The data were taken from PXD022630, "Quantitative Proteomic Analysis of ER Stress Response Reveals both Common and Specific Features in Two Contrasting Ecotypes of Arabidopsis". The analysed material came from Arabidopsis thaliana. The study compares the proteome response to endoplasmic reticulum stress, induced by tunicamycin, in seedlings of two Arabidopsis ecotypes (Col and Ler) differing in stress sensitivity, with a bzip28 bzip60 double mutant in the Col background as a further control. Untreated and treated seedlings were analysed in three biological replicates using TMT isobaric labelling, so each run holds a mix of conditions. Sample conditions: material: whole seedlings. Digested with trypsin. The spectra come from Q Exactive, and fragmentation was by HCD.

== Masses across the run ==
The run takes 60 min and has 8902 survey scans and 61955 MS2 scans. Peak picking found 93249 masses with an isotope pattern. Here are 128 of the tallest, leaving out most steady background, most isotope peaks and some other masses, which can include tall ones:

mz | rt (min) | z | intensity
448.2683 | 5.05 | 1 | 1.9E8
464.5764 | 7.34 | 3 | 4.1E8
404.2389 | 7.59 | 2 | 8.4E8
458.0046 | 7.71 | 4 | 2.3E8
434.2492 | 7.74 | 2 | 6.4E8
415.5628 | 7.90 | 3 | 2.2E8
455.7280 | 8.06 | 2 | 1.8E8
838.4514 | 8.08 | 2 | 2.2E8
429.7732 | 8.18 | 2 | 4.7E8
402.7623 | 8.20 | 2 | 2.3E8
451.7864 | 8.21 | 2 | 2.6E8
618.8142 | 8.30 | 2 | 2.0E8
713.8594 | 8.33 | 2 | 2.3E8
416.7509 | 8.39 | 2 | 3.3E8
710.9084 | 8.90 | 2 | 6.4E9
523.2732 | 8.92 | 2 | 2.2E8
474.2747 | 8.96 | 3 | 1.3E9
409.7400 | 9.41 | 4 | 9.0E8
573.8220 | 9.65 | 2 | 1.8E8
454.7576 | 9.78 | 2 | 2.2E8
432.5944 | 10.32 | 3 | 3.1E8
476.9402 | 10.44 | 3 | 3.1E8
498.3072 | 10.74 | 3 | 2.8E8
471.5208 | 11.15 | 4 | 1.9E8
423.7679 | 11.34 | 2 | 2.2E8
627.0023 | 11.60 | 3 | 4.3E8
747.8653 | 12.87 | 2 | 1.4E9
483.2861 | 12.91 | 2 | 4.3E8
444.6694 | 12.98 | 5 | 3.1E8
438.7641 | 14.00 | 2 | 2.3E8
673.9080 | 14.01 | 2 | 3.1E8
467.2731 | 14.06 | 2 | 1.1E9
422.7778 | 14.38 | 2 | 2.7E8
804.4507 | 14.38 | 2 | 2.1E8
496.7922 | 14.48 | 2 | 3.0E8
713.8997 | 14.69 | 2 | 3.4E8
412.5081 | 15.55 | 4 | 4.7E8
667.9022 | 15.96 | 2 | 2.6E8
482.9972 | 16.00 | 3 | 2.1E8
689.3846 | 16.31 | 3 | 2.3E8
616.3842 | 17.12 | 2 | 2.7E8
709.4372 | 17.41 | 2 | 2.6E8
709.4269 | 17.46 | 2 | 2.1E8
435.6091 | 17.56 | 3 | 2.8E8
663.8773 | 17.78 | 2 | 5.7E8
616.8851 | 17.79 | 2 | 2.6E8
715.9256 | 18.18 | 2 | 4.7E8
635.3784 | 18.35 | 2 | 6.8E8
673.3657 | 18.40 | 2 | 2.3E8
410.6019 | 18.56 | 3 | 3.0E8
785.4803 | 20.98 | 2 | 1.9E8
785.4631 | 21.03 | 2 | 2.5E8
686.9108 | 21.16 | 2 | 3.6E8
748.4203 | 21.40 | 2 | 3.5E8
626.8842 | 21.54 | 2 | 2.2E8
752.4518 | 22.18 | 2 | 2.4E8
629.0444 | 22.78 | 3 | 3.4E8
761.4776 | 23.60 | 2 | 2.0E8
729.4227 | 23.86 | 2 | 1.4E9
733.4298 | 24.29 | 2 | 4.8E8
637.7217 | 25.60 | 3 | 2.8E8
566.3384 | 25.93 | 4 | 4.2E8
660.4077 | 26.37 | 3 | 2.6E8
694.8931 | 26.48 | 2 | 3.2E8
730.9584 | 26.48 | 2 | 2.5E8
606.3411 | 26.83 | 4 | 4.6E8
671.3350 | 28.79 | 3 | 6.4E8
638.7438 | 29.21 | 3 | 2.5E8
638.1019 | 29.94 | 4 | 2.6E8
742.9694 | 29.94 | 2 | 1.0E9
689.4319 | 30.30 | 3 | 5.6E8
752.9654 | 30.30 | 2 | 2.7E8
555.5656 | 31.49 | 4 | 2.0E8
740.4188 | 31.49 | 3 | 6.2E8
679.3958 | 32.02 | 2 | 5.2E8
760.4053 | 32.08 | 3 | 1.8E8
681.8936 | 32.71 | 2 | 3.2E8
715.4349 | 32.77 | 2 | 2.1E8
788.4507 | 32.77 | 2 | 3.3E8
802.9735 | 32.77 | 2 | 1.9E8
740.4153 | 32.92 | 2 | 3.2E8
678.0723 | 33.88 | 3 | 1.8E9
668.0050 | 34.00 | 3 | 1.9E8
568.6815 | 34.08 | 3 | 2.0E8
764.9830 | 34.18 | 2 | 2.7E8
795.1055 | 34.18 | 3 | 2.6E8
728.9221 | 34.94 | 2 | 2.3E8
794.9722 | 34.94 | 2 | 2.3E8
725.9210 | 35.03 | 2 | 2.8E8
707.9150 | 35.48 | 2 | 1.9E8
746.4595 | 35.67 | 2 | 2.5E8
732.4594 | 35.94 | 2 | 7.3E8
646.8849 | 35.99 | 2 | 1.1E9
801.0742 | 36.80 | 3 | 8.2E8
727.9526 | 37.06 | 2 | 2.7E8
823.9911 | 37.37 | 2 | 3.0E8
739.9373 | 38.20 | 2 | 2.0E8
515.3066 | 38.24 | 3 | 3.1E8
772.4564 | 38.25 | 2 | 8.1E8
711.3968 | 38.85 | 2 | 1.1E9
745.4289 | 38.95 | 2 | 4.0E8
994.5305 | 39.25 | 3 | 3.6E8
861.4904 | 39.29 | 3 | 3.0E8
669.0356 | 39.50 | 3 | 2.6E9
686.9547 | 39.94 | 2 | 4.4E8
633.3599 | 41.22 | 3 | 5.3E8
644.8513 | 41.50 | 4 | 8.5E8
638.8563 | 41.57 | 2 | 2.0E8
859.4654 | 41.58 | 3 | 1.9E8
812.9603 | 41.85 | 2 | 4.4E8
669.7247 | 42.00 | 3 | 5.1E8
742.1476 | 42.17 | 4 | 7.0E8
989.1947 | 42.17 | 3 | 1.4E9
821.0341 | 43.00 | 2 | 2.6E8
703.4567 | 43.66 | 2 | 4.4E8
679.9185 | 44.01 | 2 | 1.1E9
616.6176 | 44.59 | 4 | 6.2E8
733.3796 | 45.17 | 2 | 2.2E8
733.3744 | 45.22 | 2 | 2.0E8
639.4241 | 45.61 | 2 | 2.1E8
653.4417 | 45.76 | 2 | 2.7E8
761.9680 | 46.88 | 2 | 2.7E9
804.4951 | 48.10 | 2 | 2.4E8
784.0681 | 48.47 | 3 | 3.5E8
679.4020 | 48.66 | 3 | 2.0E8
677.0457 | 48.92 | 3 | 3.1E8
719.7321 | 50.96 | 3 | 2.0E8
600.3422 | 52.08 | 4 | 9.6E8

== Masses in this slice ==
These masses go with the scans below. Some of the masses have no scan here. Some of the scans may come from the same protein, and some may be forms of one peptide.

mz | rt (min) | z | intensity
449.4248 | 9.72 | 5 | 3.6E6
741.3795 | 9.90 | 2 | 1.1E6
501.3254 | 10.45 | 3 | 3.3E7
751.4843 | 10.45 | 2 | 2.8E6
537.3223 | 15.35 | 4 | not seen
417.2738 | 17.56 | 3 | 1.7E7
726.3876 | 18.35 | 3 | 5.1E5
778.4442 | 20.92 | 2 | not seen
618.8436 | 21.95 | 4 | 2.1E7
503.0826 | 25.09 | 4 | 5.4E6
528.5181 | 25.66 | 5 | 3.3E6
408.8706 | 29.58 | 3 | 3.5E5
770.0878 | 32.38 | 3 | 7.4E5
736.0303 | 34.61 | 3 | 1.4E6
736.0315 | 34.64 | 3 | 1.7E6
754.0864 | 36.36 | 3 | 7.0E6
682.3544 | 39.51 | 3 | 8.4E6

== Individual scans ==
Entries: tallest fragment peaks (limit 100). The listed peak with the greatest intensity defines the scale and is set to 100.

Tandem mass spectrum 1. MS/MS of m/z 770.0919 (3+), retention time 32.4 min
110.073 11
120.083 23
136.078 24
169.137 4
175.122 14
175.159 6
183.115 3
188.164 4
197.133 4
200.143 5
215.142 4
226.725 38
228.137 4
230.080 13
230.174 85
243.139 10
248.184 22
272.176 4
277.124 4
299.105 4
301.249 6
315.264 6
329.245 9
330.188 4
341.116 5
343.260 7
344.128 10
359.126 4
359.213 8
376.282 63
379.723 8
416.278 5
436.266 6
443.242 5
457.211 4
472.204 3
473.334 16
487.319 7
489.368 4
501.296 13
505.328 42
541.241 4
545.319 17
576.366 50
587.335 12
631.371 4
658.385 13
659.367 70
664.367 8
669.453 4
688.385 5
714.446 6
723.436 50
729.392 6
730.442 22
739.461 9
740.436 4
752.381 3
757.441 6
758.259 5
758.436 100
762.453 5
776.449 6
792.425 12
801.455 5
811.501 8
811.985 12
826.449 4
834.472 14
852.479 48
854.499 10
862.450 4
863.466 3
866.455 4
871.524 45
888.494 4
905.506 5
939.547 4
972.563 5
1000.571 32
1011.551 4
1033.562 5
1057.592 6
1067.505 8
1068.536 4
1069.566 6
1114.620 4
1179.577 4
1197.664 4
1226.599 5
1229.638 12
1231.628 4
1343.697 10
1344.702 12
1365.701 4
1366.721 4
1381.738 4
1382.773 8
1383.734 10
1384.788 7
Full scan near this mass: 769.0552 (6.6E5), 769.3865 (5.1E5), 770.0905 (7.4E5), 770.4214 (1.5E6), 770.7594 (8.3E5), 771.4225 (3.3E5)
Assignments: 376.282 = y1; 505.328 = y2; 576.366 = y3; 723.436 = y4; 852.479 = y5; 329.245 = b1; 416.278 = b2; 545.319 = b3; 659.367 = b4; 758.436 = b5; 871.524 = b6; 1000.571 = b7; 1057.592 = b8; 1114.620 = b9; 1229.638 = b10; 1343.697 = b11; 487.319 = y2-H2O; 834.472 = y5-H2O; 854.499 = b6-NH3; 301.249 = a1; 631.371 = a4; 730.442 = a5; 972.563 = a7; 200.143 = int NI-CO; 215.142 = int LE-CO; 228.137 = int NI; 230.080 = int DN; 243.139 = int LE; 277.124 = int EF; 344.128 = int GGDN; 359.126 = int EGGD; 120.083 = imm. F; 230.174 = cleaved tag; 1344.702 = b11 isotope
Sequence: (+229.16)-VSENVLEGGDNIEFAEK(+229.16)
Est. probability: 99%
Alternatives: none in contention

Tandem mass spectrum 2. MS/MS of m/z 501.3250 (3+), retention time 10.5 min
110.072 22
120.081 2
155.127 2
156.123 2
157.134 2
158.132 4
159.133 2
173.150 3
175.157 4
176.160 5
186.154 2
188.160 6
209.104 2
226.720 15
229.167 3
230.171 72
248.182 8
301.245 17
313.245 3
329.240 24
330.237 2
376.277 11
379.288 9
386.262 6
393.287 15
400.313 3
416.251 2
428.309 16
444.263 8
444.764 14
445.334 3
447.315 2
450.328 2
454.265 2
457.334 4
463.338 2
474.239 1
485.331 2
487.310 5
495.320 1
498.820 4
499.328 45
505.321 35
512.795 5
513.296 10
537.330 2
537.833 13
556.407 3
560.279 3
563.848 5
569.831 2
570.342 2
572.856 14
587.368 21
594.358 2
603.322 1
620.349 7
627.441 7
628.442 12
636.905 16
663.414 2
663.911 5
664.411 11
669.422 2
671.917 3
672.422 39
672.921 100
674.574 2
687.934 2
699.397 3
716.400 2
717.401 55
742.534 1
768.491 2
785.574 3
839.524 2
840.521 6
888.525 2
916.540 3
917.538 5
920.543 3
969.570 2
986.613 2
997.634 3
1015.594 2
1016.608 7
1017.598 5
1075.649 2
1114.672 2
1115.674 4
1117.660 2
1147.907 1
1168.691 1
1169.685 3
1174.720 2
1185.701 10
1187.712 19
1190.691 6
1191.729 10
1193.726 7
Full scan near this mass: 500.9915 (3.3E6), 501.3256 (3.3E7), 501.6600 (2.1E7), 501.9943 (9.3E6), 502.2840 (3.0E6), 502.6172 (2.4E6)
Assignments: 376.277 = y1; 505.321 = y2; 620.349 = y3; 717.401 = y4; 537.833 = y5²⁺; 587.368 = y6²⁺; 329.240 = b1; 428.309 = b2; 785.574 = b3; 393.287 = b3²⁺; 499.328 = b5²⁺; 563.848 = b6²⁺; 487.310 = y2-H2O; 603.322 = y3-NH3; 699.397 = y4-H2O; 301.245 = a1; 400.313 = a2; 495.320 = parent-H2O³⁺; 570.342 = int K(+229.16)PD; 669.422 = int VK(+229.16)PD; 230.171 = cleaved tag; 330.237 = b1 isotope
Sequence: (+229.16)-VVK(+229.16)PDEK(+229.16)
Est. probability: 90%
Alternatives: none in contention

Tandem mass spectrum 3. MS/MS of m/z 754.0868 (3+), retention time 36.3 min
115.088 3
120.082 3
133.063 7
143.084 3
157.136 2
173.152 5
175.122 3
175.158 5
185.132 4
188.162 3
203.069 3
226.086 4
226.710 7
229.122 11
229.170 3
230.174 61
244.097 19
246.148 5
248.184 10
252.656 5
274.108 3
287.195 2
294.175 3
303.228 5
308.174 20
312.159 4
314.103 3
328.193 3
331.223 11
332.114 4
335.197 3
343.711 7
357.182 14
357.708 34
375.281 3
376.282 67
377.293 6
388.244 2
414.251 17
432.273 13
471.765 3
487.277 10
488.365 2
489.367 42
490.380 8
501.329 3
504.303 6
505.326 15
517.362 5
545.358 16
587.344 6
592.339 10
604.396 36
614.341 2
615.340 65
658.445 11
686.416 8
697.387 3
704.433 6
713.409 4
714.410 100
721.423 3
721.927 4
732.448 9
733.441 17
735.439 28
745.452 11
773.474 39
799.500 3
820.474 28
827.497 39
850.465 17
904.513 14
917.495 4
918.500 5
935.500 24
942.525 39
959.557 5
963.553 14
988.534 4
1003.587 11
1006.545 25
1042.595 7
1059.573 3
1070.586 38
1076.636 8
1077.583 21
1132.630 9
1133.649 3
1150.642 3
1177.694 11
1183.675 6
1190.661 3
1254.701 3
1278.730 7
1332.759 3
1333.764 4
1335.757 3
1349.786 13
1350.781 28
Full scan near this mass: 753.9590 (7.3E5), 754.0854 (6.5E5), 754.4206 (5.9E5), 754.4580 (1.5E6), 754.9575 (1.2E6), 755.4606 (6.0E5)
Assignments: 376.282 = y1; 489.367 = y2; 604.396 = y3; 733.441 = y4; 820.474 = y5; 935.500 = y6; 1006.545 = y7; 1077.583 = y8; 1190.661 = y9; 487.277 = b2; 615.340 = b3; 714.410 = b4; 827.497 = b5; 942.525 = b6; 1070.586 = b7; 1183.675 = b8; 1254.701 = b9; 917.495 = y6-H2O; 988.534 = y7-H2O; 1059.573 = y8-H2O; 697.387 = b4-NH3; 331.223 = a1; 587.344 = a3; 686.416 = a4; 799.500 = a5; 1042.595 = a7; 115.088 = int AA-CO; 143.084 = int AA; 157.136 = int LA-CO; 185.132 = int LA; 203.069 = int DS; 229.122 = int ID; 244.097 = int DQ; 274.108 = int ADS; 314.103 = int DSE-H2O; 328.193 = int VID; 332.114 = int DSE; 357.182 = int IDQ; 230.174 = cleaved tag
Sequence: (+229.16)-EQQVIDQLAADSEDLK(+229.16)
Est. probability: 99%
Alternatives: none in contention

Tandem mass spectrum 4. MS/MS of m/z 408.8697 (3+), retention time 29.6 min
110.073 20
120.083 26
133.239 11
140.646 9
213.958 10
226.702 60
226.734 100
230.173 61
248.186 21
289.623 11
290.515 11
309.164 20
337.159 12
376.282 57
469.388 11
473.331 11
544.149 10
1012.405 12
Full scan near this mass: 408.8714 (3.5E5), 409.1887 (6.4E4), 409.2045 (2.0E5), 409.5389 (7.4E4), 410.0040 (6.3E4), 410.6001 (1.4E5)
Assignments: no assignments
Sequence: unassigned

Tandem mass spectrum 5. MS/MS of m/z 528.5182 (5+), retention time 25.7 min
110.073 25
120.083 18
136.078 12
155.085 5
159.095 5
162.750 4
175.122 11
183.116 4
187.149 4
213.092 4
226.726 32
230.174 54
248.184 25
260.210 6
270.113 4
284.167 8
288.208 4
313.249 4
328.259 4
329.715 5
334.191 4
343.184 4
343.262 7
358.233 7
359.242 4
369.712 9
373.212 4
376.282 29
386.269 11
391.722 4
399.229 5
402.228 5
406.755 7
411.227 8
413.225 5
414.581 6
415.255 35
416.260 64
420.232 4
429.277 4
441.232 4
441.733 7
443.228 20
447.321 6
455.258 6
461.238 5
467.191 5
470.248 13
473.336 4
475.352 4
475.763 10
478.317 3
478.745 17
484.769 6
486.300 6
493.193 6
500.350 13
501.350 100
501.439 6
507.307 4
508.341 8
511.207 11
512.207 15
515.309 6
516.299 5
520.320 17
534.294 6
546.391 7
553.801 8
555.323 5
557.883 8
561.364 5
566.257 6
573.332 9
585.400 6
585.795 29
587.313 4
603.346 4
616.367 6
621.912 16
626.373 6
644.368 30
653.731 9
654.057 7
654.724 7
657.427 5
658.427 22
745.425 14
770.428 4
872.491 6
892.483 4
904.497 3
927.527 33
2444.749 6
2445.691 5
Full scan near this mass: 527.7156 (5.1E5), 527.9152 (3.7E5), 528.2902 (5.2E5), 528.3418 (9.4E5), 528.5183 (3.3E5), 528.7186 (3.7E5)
Assignments: 376.282 = y1; 561.364 = y3; 658.427 = y4; 329.715 = y4²⁺; 508.341 = y5²⁺; 557.883 = y6²⁺; 621.912 = y7²⁺; 343.262 = b1; 369.712 = b4²⁺; 443.228 = b5²⁺; 478.745 = b6²⁺; 585.795 = b8²⁺; 892.483 = b6-CH4SO; 110.073 = imm. H; 230.174 = cleaved tag
Sequence: (+229.16)-LHEEM(+15.99)AVDLIQVK(+229.16)PGQK(+229.16)
Est. probability: 99%
Alternatives: none in contention

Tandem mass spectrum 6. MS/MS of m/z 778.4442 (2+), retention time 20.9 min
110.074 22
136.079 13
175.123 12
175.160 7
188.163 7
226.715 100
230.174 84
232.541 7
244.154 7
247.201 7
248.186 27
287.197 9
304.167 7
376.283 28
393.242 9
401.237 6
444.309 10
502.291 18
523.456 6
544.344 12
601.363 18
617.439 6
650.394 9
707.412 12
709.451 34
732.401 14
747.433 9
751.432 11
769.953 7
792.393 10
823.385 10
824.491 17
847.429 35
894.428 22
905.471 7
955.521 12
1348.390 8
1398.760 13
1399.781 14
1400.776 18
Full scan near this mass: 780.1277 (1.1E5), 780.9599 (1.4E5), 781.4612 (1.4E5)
Assignments: 376.283 = y1; 709.451 = y4; 824.491 = y5; 955.521 = y6; 287.197 = b1; 401.237 = b2; 502.291 = b3; 601.363 = b4; 732.401 = b5; 847.429 = b6; 136.079 = imm. Y; 230.174 = cleaved tag
Sequence: (+229.16)-GNTVMN(+0.98)GYLK(+229.16)
Est. probability: 99%
Alternatives: none in contention

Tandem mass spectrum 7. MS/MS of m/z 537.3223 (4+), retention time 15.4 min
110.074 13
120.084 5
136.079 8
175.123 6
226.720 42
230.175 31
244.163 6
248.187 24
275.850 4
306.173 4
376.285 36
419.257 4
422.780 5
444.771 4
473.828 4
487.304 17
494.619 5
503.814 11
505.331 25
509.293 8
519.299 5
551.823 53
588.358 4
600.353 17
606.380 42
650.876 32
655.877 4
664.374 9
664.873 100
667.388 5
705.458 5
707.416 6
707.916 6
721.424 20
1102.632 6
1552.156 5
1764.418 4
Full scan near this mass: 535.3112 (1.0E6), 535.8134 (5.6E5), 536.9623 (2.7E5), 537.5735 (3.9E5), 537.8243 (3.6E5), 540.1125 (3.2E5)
Assignments: 376.285 = y1; 505.331 = y2; 606.380 = y3; 705.458 = y4; 422.780 = b3²⁺; 487.304 = b4²⁺; 1102.632 = b5; 551.823 = b5²⁺; 600.353 = b6²⁺; 664.873 = b7²⁺; 721.424 = b8²⁺; 244.163 = y2-H2O²⁺; 655.877 = b7-H2O²⁺; 230.175 = cleaved tag
Sequence: (+229.16)-K(+229.16)QEEEPELVTEK(+229.16)
Est. probability: 99%
Alternatives: none in contention

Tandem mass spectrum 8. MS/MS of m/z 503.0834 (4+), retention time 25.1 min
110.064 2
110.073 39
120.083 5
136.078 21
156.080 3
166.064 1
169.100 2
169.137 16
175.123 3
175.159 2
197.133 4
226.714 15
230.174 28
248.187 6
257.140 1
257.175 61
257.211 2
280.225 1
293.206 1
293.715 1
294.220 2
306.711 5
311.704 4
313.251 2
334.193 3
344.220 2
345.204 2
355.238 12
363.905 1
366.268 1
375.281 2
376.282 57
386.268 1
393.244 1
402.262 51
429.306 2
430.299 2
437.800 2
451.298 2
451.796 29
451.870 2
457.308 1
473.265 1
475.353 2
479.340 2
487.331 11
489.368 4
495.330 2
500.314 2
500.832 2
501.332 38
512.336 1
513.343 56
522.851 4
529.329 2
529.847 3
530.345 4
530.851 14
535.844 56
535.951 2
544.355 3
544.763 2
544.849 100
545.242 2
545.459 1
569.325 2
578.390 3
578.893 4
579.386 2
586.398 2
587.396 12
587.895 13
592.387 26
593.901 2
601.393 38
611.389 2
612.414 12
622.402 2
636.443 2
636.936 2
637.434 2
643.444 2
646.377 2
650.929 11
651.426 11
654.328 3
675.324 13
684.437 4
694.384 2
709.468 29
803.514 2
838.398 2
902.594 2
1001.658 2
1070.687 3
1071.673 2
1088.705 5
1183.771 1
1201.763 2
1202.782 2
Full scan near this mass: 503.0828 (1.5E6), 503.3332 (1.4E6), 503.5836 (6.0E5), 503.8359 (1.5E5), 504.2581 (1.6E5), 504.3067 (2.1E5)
Assignments: 376.282 = y1; 513.343 = y2; 257.175 = y2²⁺; 612.414 = y3; 306.711 = y3²⁺; 709.468 = y4; 355.238 = y4²⁺; 294.220 = b1²⁺; 803.514 = b3; 402.262 = b3²⁺; 902.594 = b4; 451.796 = b4²⁺; 1001.658 = b5; 501.332 = b5²⁺; 544.849 = b6²⁺; 601.393 = b7²⁺; 650.929 = b8²⁺; 495.330 = y2-H2O; 1070.687 = b6-H2O; 1071.673 = b6-NH3; 535.844 = b6-H2O²⁺; 1183.771 = b7-H2O; 592.387 = b7-H2O²⁺; 169.137 = int VP-CO; 197.133 = int VP; 334.193 = int PVH; 110.073 = imm. H; 230.174 = cleaved tag; 651.426 = b8²⁺ isotope
Sequence: (+229.16)-K(+229.16)TDVVSLVPVHK(+229.16)
Est. probability: 99%
Alternatives: none in contention

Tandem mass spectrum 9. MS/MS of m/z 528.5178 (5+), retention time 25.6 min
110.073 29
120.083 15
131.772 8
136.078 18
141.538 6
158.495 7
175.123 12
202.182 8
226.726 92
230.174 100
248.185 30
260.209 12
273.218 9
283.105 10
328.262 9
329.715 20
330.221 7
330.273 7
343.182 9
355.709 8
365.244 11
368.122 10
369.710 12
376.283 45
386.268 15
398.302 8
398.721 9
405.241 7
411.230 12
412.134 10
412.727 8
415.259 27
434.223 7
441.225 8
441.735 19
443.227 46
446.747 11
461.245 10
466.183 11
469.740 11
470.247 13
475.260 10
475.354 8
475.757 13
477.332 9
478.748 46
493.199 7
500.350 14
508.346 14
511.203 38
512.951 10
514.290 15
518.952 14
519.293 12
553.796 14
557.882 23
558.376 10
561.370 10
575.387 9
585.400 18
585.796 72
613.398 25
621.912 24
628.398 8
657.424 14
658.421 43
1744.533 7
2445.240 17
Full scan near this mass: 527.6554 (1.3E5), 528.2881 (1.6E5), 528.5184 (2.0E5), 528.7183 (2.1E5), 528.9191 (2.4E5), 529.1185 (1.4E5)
The same precursor as scan 5 and at about the same time. Shared peaks include that scan's b8²⁺, y1, y3, y4, y4²⁺, y5²⁺, y6²⁺ and y7²⁺.
Assignments: 376.283 = y1; 561.370 = y3; 658.421 = y4; 329.715 = y4²⁺; 508.346 = y5²⁺; 557.882 = y6²⁺; 621.912 = y7²⁺; 369.710 = b4²⁺; 443.227 = b5²⁺; 478.748 = b6²⁺; 585.796 = b8²⁺; 613.398 = y7-NH3²⁺; 434.223 = b5-H2O²⁺; 469.740 = b6-H2O²⁺; 585.400 = int QVK(+229.16); 110.073 = imm. H; 230.174 = cleaved tag; 330.221 = y4²⁺ isotope; 470.247 = b6-H2O²⁺ isotope; 558.376 = y6²⁺ isotope
Sequence: (+229.16)-LHEEM(+15.99)AVDLIQVK(+229.16)PGQK(+229.16)
Est. probability: 99%
Alternatives: none in contention

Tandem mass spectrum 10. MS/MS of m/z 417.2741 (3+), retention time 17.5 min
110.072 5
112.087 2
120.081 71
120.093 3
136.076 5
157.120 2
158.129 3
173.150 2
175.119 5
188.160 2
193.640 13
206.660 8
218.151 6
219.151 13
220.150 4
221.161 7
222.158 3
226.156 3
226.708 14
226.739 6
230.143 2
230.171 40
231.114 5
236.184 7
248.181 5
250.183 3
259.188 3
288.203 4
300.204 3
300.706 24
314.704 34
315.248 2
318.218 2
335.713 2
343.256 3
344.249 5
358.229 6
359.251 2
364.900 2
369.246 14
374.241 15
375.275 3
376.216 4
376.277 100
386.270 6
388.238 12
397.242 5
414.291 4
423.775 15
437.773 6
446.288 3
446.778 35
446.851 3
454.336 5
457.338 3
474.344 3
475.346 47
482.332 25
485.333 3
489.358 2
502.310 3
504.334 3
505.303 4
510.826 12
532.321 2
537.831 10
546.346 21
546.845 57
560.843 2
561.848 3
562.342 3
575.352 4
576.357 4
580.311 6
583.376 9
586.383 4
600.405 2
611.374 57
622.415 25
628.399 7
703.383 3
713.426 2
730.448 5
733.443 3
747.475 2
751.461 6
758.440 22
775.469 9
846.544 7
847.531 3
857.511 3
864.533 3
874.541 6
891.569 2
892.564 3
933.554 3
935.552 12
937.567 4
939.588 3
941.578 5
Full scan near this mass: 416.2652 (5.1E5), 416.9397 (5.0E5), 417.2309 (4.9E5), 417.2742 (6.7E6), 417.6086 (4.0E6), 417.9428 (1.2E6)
Assignments: 376.277 = y1; 475.346 = y2; 751.461 = y4; 864.533 = y5; 386.270 = b2; 775.469 = b5; 874.541 = b6; 359.251 = y1-NH3; 457.338 = y2-H2O; 586.383 = y3-H2O; 733.443 = y4-H2O; 846.544 = y5-H2O; 847.531 = y5-NH3; 423.775 = y5-H2O²⁺; 628.399 = b4-H2O; 259.188 = a1; 747.475 = a5; 120.081 = imm. F; 230.171 = cleaved tag
Sequence: (+229.16)-GVLFEVK(+229.16)
Est. probability: 55%
Alternatives: (+229.16)-IVGFEVK(+229.16) (confidence 10%)
Another sequence also explains some of the peaks.

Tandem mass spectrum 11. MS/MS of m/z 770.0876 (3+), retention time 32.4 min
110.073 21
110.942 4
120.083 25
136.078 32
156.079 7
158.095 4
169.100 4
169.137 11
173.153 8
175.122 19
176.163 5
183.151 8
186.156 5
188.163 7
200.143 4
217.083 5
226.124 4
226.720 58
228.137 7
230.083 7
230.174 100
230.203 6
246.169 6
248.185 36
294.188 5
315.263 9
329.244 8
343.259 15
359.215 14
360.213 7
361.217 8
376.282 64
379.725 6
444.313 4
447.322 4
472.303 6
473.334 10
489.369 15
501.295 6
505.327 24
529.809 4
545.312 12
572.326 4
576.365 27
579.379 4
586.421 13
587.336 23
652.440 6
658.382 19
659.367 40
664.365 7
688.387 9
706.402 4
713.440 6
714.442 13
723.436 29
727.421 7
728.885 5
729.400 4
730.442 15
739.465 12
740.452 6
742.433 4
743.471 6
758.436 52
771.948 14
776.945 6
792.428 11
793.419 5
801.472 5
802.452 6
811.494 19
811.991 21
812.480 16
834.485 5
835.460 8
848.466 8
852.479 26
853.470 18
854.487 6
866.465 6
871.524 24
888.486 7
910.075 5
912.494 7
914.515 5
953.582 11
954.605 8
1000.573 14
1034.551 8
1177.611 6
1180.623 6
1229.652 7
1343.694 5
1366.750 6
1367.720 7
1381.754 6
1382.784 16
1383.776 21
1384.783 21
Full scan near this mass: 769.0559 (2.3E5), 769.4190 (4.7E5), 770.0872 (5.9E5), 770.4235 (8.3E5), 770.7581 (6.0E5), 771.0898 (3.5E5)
Same precursor as scan 1 and at about the same time. Shared peaks include scan 1's b7, b10, b11, y1, y2, y3, y4 and y5.
Assignments: 376.282 = y1; 505.327 = y2; 576.365 = y3; 723.436 = y4; 852.479 = y5; 329.244 = b1; 659.367 = b4; 758.436 = b5; 871.524 = b6; 1000.573 = b7; 1229.652 = b10; 1343.694 = b11; 706.402 = y4-NH3; 835.460 = y5-NH3; 1177.611 = y8-NH3; 730.442 = a5; 230.083 = int GGD; 120.083 = imm. F; 230.174 = cleaved tag; 853.470 = y5 isotope; 854.487 = y5 2nd isotope
Sequence: (+229.16)-VSENVLEGGDNIEFAEK(+229.16)
Est. probability: 99%
Alternatives: none in contention

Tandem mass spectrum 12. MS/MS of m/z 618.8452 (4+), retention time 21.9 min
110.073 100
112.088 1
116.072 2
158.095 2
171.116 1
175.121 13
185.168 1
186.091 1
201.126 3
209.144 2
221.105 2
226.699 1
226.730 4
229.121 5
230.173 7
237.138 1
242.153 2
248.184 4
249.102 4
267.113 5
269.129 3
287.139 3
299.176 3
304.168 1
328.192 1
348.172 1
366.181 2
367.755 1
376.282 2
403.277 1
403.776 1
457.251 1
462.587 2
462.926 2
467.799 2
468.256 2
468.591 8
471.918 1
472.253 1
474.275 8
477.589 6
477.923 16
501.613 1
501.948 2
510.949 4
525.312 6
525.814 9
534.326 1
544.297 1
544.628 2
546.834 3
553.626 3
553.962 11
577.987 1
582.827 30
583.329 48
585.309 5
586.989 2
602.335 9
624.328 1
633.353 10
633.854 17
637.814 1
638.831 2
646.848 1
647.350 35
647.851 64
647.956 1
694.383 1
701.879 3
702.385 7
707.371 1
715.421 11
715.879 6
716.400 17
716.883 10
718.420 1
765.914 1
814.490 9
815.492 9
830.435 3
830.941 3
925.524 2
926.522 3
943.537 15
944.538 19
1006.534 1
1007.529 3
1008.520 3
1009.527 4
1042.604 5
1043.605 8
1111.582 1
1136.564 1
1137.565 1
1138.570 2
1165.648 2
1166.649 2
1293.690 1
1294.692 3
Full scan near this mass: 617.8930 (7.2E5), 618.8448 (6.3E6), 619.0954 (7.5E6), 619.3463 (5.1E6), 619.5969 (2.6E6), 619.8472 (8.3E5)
Assignments: 175.121 = y1; 304.168 = y2; 474.275 = y4; 602.335 = y5; 715.421 = y6; 814.490 = y7; 943.537 = y8; 1042.604 = y9; 367.755 = b2²⁺; 403.277 = b3²⁺; 467.799 = b4²⁺; 525.312 = b5²⁺; 582.827 = b6²⁺; 1293.690 = b7; 647.350 = b7²⁺; 715.879 = b8²⁺; 477.589 = b8³⁺; 553.626 = b10³⁺; 158.095 = y1-NH3; 287.139 = y2-NH3; 457.251 = y4-NH3; 585.309 = y5-NH3; 925.524 = y8-H2O; 638.831 = b7-NH3²⁺; 707.371 = b8-NH3²⁺; 171.116 = int GI; 186.091 = int QG; 201.126 = int VE-CO; 209.144 = int HV-CO; 229.121 = int VE; 237.138 = int HV; 242.153 = int IQ; 249.102 = int EH-H2O; 267.113 = int EH; 299.176 = int IQG; 328.192 = int VEV; 348.172 = int EHV-H2O; 366.181 = int EHV; 110.073 = imm. H; 112.088 = imm. R-NH3; 230.173 = cleaved tag; 815.492 = y7 isotope
Sequence: (+229.16)-FK(+229.16)AEDDEHVEVIQGIER
Est. probability: 99%
Alternatives: none in contention

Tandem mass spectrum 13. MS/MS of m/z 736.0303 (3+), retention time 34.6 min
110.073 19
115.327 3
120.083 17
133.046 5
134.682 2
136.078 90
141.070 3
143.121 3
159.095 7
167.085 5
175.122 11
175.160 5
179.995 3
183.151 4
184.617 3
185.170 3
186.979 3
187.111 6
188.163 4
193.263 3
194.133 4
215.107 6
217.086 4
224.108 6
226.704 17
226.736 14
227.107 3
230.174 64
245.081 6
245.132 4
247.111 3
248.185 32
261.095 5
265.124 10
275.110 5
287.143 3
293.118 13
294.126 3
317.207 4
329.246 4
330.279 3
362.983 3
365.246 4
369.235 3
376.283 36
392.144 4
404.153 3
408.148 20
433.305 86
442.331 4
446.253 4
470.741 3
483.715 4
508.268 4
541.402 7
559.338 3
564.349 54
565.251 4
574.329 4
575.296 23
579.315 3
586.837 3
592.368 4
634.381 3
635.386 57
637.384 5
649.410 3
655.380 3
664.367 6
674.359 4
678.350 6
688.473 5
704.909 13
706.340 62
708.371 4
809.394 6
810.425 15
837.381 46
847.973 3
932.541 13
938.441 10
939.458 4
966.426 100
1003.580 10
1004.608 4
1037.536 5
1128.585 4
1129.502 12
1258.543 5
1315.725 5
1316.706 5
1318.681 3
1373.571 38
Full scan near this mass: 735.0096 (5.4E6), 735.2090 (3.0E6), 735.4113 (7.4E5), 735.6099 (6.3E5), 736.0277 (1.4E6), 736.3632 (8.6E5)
Assignments: 376.283 = y1; 433.305 = y2; 564.349 = y3; 635.386 = y4; 317.207 = b1; 446.253 = b2; 575.296 = b3; 706.340 = b4; 837.381 = b5; 966.426 = b6; 1129.502 = b7; 1258.543 = b8; 1373.571 = b9; 678.350 = a4; 809.394 = a5; 938.441 = a6; 187.111 = int DV-CO; 215.107 = int DV; 217.086 = int ED-CO; 245.081 = int ED; 261.095 = int EM; 265.124 = int EY-CO; 275.110 = int EY-H2O; 293.118 = int EY; 392.144 = int EMM; 408.148 = int YED; 136.078 = imm. Y; 230.174 = cleaved tag; 294.126 = int EY isotope; 939.458 = a6 isotope
Sequence: (+229.16)-SEEMMEYEDVVAMGK(+229.16)
Est. probability: 99%
Alternatives: none in contention

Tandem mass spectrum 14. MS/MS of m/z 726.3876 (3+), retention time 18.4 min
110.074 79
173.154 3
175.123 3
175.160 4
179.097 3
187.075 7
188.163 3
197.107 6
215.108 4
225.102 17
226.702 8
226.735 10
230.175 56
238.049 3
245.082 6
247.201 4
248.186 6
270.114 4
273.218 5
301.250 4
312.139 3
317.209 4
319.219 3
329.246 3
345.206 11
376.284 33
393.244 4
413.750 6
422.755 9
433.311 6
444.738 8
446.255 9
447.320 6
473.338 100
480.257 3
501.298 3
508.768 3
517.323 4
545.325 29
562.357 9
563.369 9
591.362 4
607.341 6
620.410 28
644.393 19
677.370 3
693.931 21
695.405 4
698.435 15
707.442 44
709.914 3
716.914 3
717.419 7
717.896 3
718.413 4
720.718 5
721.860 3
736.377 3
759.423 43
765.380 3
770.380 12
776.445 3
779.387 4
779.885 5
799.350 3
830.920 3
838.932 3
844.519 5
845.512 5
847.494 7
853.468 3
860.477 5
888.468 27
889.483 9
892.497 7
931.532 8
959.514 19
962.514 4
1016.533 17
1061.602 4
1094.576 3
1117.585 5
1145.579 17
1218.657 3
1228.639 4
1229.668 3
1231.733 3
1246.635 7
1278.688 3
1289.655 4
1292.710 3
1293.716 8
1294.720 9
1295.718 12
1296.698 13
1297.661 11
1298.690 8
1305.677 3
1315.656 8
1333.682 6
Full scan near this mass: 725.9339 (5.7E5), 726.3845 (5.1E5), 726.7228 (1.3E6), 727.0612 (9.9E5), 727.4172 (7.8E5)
Assignments: 376.284 = y1; 473.338 = y2; 620.410 = y3; 707.442 = y4; 844.519 = y5; 422.755 = y5²⁺; 931.532 = y6; 1218.657 = y9; 345.206 = b1; 446.255 = b2; 545.325 = b3; 644.393 = b4; 759.423 = b5; 888.468 = b6; 959.514 = b7; 1016.533 = b8; 1145.579 = b9; 1246.635 = b10; 779.387 = b13²⁺; 413.750 = y5-H2O²⁺; 1315.656 = b11-H2O; 770.380 = b13-H2O²⁺; 317.209 = a1; 517.323 = a3; 860.477 = a6; 1117.585 = a9; 720.718 = parent-NH3³⁺; 187.075 = int GE; 197.107 = int SH-CO; 215.108 = int VD; 225.102 = int SH; 245.082 = int DE; 312.139 = int SHS; 110.074 = imm. H; 230.175 = cleaved tag; 779.885 = b13²⁺ isotope; 845.512 = y5 isotope; 889.483 = b6 isotope
Sequence: (+229.16)-DTVVDEAGETSHSFPK(+229.16)
Est. probability: 99%
Alternatives: none in contention

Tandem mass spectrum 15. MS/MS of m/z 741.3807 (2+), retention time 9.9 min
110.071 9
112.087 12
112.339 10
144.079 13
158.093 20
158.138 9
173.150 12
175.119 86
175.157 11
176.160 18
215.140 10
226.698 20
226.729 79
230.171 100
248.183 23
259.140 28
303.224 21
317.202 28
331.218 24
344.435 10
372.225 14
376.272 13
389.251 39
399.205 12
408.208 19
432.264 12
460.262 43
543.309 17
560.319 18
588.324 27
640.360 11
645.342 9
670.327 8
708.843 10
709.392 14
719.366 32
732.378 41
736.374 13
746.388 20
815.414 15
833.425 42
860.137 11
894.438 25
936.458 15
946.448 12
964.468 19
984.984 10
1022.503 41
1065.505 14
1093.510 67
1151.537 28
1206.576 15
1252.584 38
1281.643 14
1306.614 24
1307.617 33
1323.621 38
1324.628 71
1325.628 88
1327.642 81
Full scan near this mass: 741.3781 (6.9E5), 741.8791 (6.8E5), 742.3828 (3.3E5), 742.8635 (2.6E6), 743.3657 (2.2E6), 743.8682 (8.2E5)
Assignments: 175.119 = y1; 389.251 = y3; 736.374 = y6; 894.438 = y8; 1022.503 = y9; 1151.537 = y10; 331.218 = b1; 460.262 = b2; 588.324 = b3; 645.342 = b4; 746.388 = b5; 833.425 = b6; 964.468 = b7; 1093.510 = b8; 1206.576 = b9; 1307.617 = b10; 158.093 = y1-NH3; 259.140 = y2-NH3; 372.225 = y3-NH3; 815.414 = b6-H2O; 946.448 = b7-H2O; 303.224 = a1; 432.264 = a2; 560.319 = a3; 936.458 = a7; 1065.505 = a8; 732.378 = parent-H2O²⁺; 215.140 = int LT; 112.087 = imm. R-NH3; 230.171 = cleaved tag
Sequence: (+229.16)-TEQGTSMELTR
Est. probability: 99%
Alternatives: none in contention

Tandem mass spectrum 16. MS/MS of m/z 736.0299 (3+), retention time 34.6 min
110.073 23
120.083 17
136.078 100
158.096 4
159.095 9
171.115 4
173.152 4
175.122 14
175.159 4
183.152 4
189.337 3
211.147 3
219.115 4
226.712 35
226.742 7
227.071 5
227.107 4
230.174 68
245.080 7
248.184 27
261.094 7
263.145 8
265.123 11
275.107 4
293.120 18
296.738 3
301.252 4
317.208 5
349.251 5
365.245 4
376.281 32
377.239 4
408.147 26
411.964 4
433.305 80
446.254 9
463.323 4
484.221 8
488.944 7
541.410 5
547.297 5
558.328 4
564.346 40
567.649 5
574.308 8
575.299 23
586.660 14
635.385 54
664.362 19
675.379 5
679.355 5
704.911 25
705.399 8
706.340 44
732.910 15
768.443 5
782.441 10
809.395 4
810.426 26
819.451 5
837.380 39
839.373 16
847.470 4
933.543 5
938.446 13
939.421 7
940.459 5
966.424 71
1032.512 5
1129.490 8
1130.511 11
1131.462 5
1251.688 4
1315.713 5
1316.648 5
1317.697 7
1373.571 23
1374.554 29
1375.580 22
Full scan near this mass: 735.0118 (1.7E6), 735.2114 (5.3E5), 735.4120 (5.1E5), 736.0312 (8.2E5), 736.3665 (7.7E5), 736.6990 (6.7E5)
The same precursor as scan 13 and at about the same time. Recurring here: that scan's b5, b6, b7, b9, y1, y2, y3 and y4.
Assignments: 376.281 = y1; 433.305 = y2; 564.346 = y3; 635.385 = y4; 317.208 = b1; 446.254 = b2; 575.299 = b3; 706.340 = b4; 837.380 = b5; 966.424 = b6; 1129.490 = b7; 1373.571 = b9; 547.297 = a3; 809.395 = a5; 171.115 = int VA; 227.071 = int ED-H2O; 245.080 = int ED; 261.094 = int EM; 265.123 = int EY-CO; 275.107 = int EY-H2O; 293.120 = int EY; 408.147 = int YED; 136.078 = imm. Y; 230.174 = cleaved tag; 1130.511 = b7 isotope; 1374.554 = b9 isotope; 1375.580 = b9 2nd isotope
Sequence: (+229.16)-SEEMMEYEDVVAMGK(+229.16)
Est. probability: 99%
Alternatives: none in contention

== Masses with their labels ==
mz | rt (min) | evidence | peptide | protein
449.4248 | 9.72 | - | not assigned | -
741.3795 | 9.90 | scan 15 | (+229.16)-TEQGTSMELTR | REC1
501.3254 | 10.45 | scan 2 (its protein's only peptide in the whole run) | (+229.16)-VVK(+229.16)PDEK(+229.16) | At1g68590 (rests on one peptide)
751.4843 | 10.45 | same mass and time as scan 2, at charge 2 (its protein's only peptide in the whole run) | (+229.16)-VVK(+229.16)PDEK(+229.16) | At1g68590 (rests on one peptide)
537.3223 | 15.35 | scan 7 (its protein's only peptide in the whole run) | (+229.16)-K(+229.16)QEEEPELVTEK(+229.16) | Uncharacterized protein (A0A178ULS8) (rests on one peptide)
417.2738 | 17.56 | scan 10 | (+229.16)-GVLFEVK(+229.16) (uncertain) | -
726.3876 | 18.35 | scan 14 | (+229.16)-DTVVDEAGETSHSFPK(+229.16) | REC1
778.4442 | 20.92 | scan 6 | (+229.16)-GNTVMN(+0.98)GYLK(+229.16) | AAE1
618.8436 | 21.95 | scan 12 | (+229.16)-FK(+229.16)AEDDEHVEVIQGIER | SMT2
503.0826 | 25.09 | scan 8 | (+229.16)-K(+229.16)TDVVSLVPVHK(+229.16) | REC1
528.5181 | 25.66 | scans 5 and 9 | (+229.16)-LHEEM(+15.99)AVDLIQVK(+229.16)PGQK(+229.16) | SMT2
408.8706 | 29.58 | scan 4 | not assigned | -
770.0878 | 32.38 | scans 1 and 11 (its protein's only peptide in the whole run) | (+229.16)-VSENVLEGGDNIEFAEK(+229.16) | IQD28 (rests on one peptide)
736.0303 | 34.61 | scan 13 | (+229.16)-SEEMMEYEDVVAMGK(+229.16) | AAE1
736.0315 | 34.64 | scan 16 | (+229.16)-SEEMMEYEDVVAMGK(+229.16) | AAE1
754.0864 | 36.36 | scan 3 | (+229.16)-EQQVIDQLAADSEDLK(+229.16) | REC1
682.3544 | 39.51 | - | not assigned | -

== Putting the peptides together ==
- Scans 3, 8, 14 and 15: 4 peptides of Protein REDUCED CHLOROPLAST COVERAGE 1 (REC1, F4HS99). These scans cover residues 158-173, 852-863, 1436-1446 and 1527-1542 of its 1797 residues.
- Scans 5, 9 and 12: 2 peptides of 24-methylenesterol C-methyltransferase 2 (SMT2, Q39227). These scans cover residues 110-126 and 235-251 of its 361 residues.
- Scans 6, 13 and 16: 2 peptides of Butanoate--CoA ligase AAE1 (AAE1, F4HUK6). These scans cover residues 161-175 and 400-409 of its 556 residues.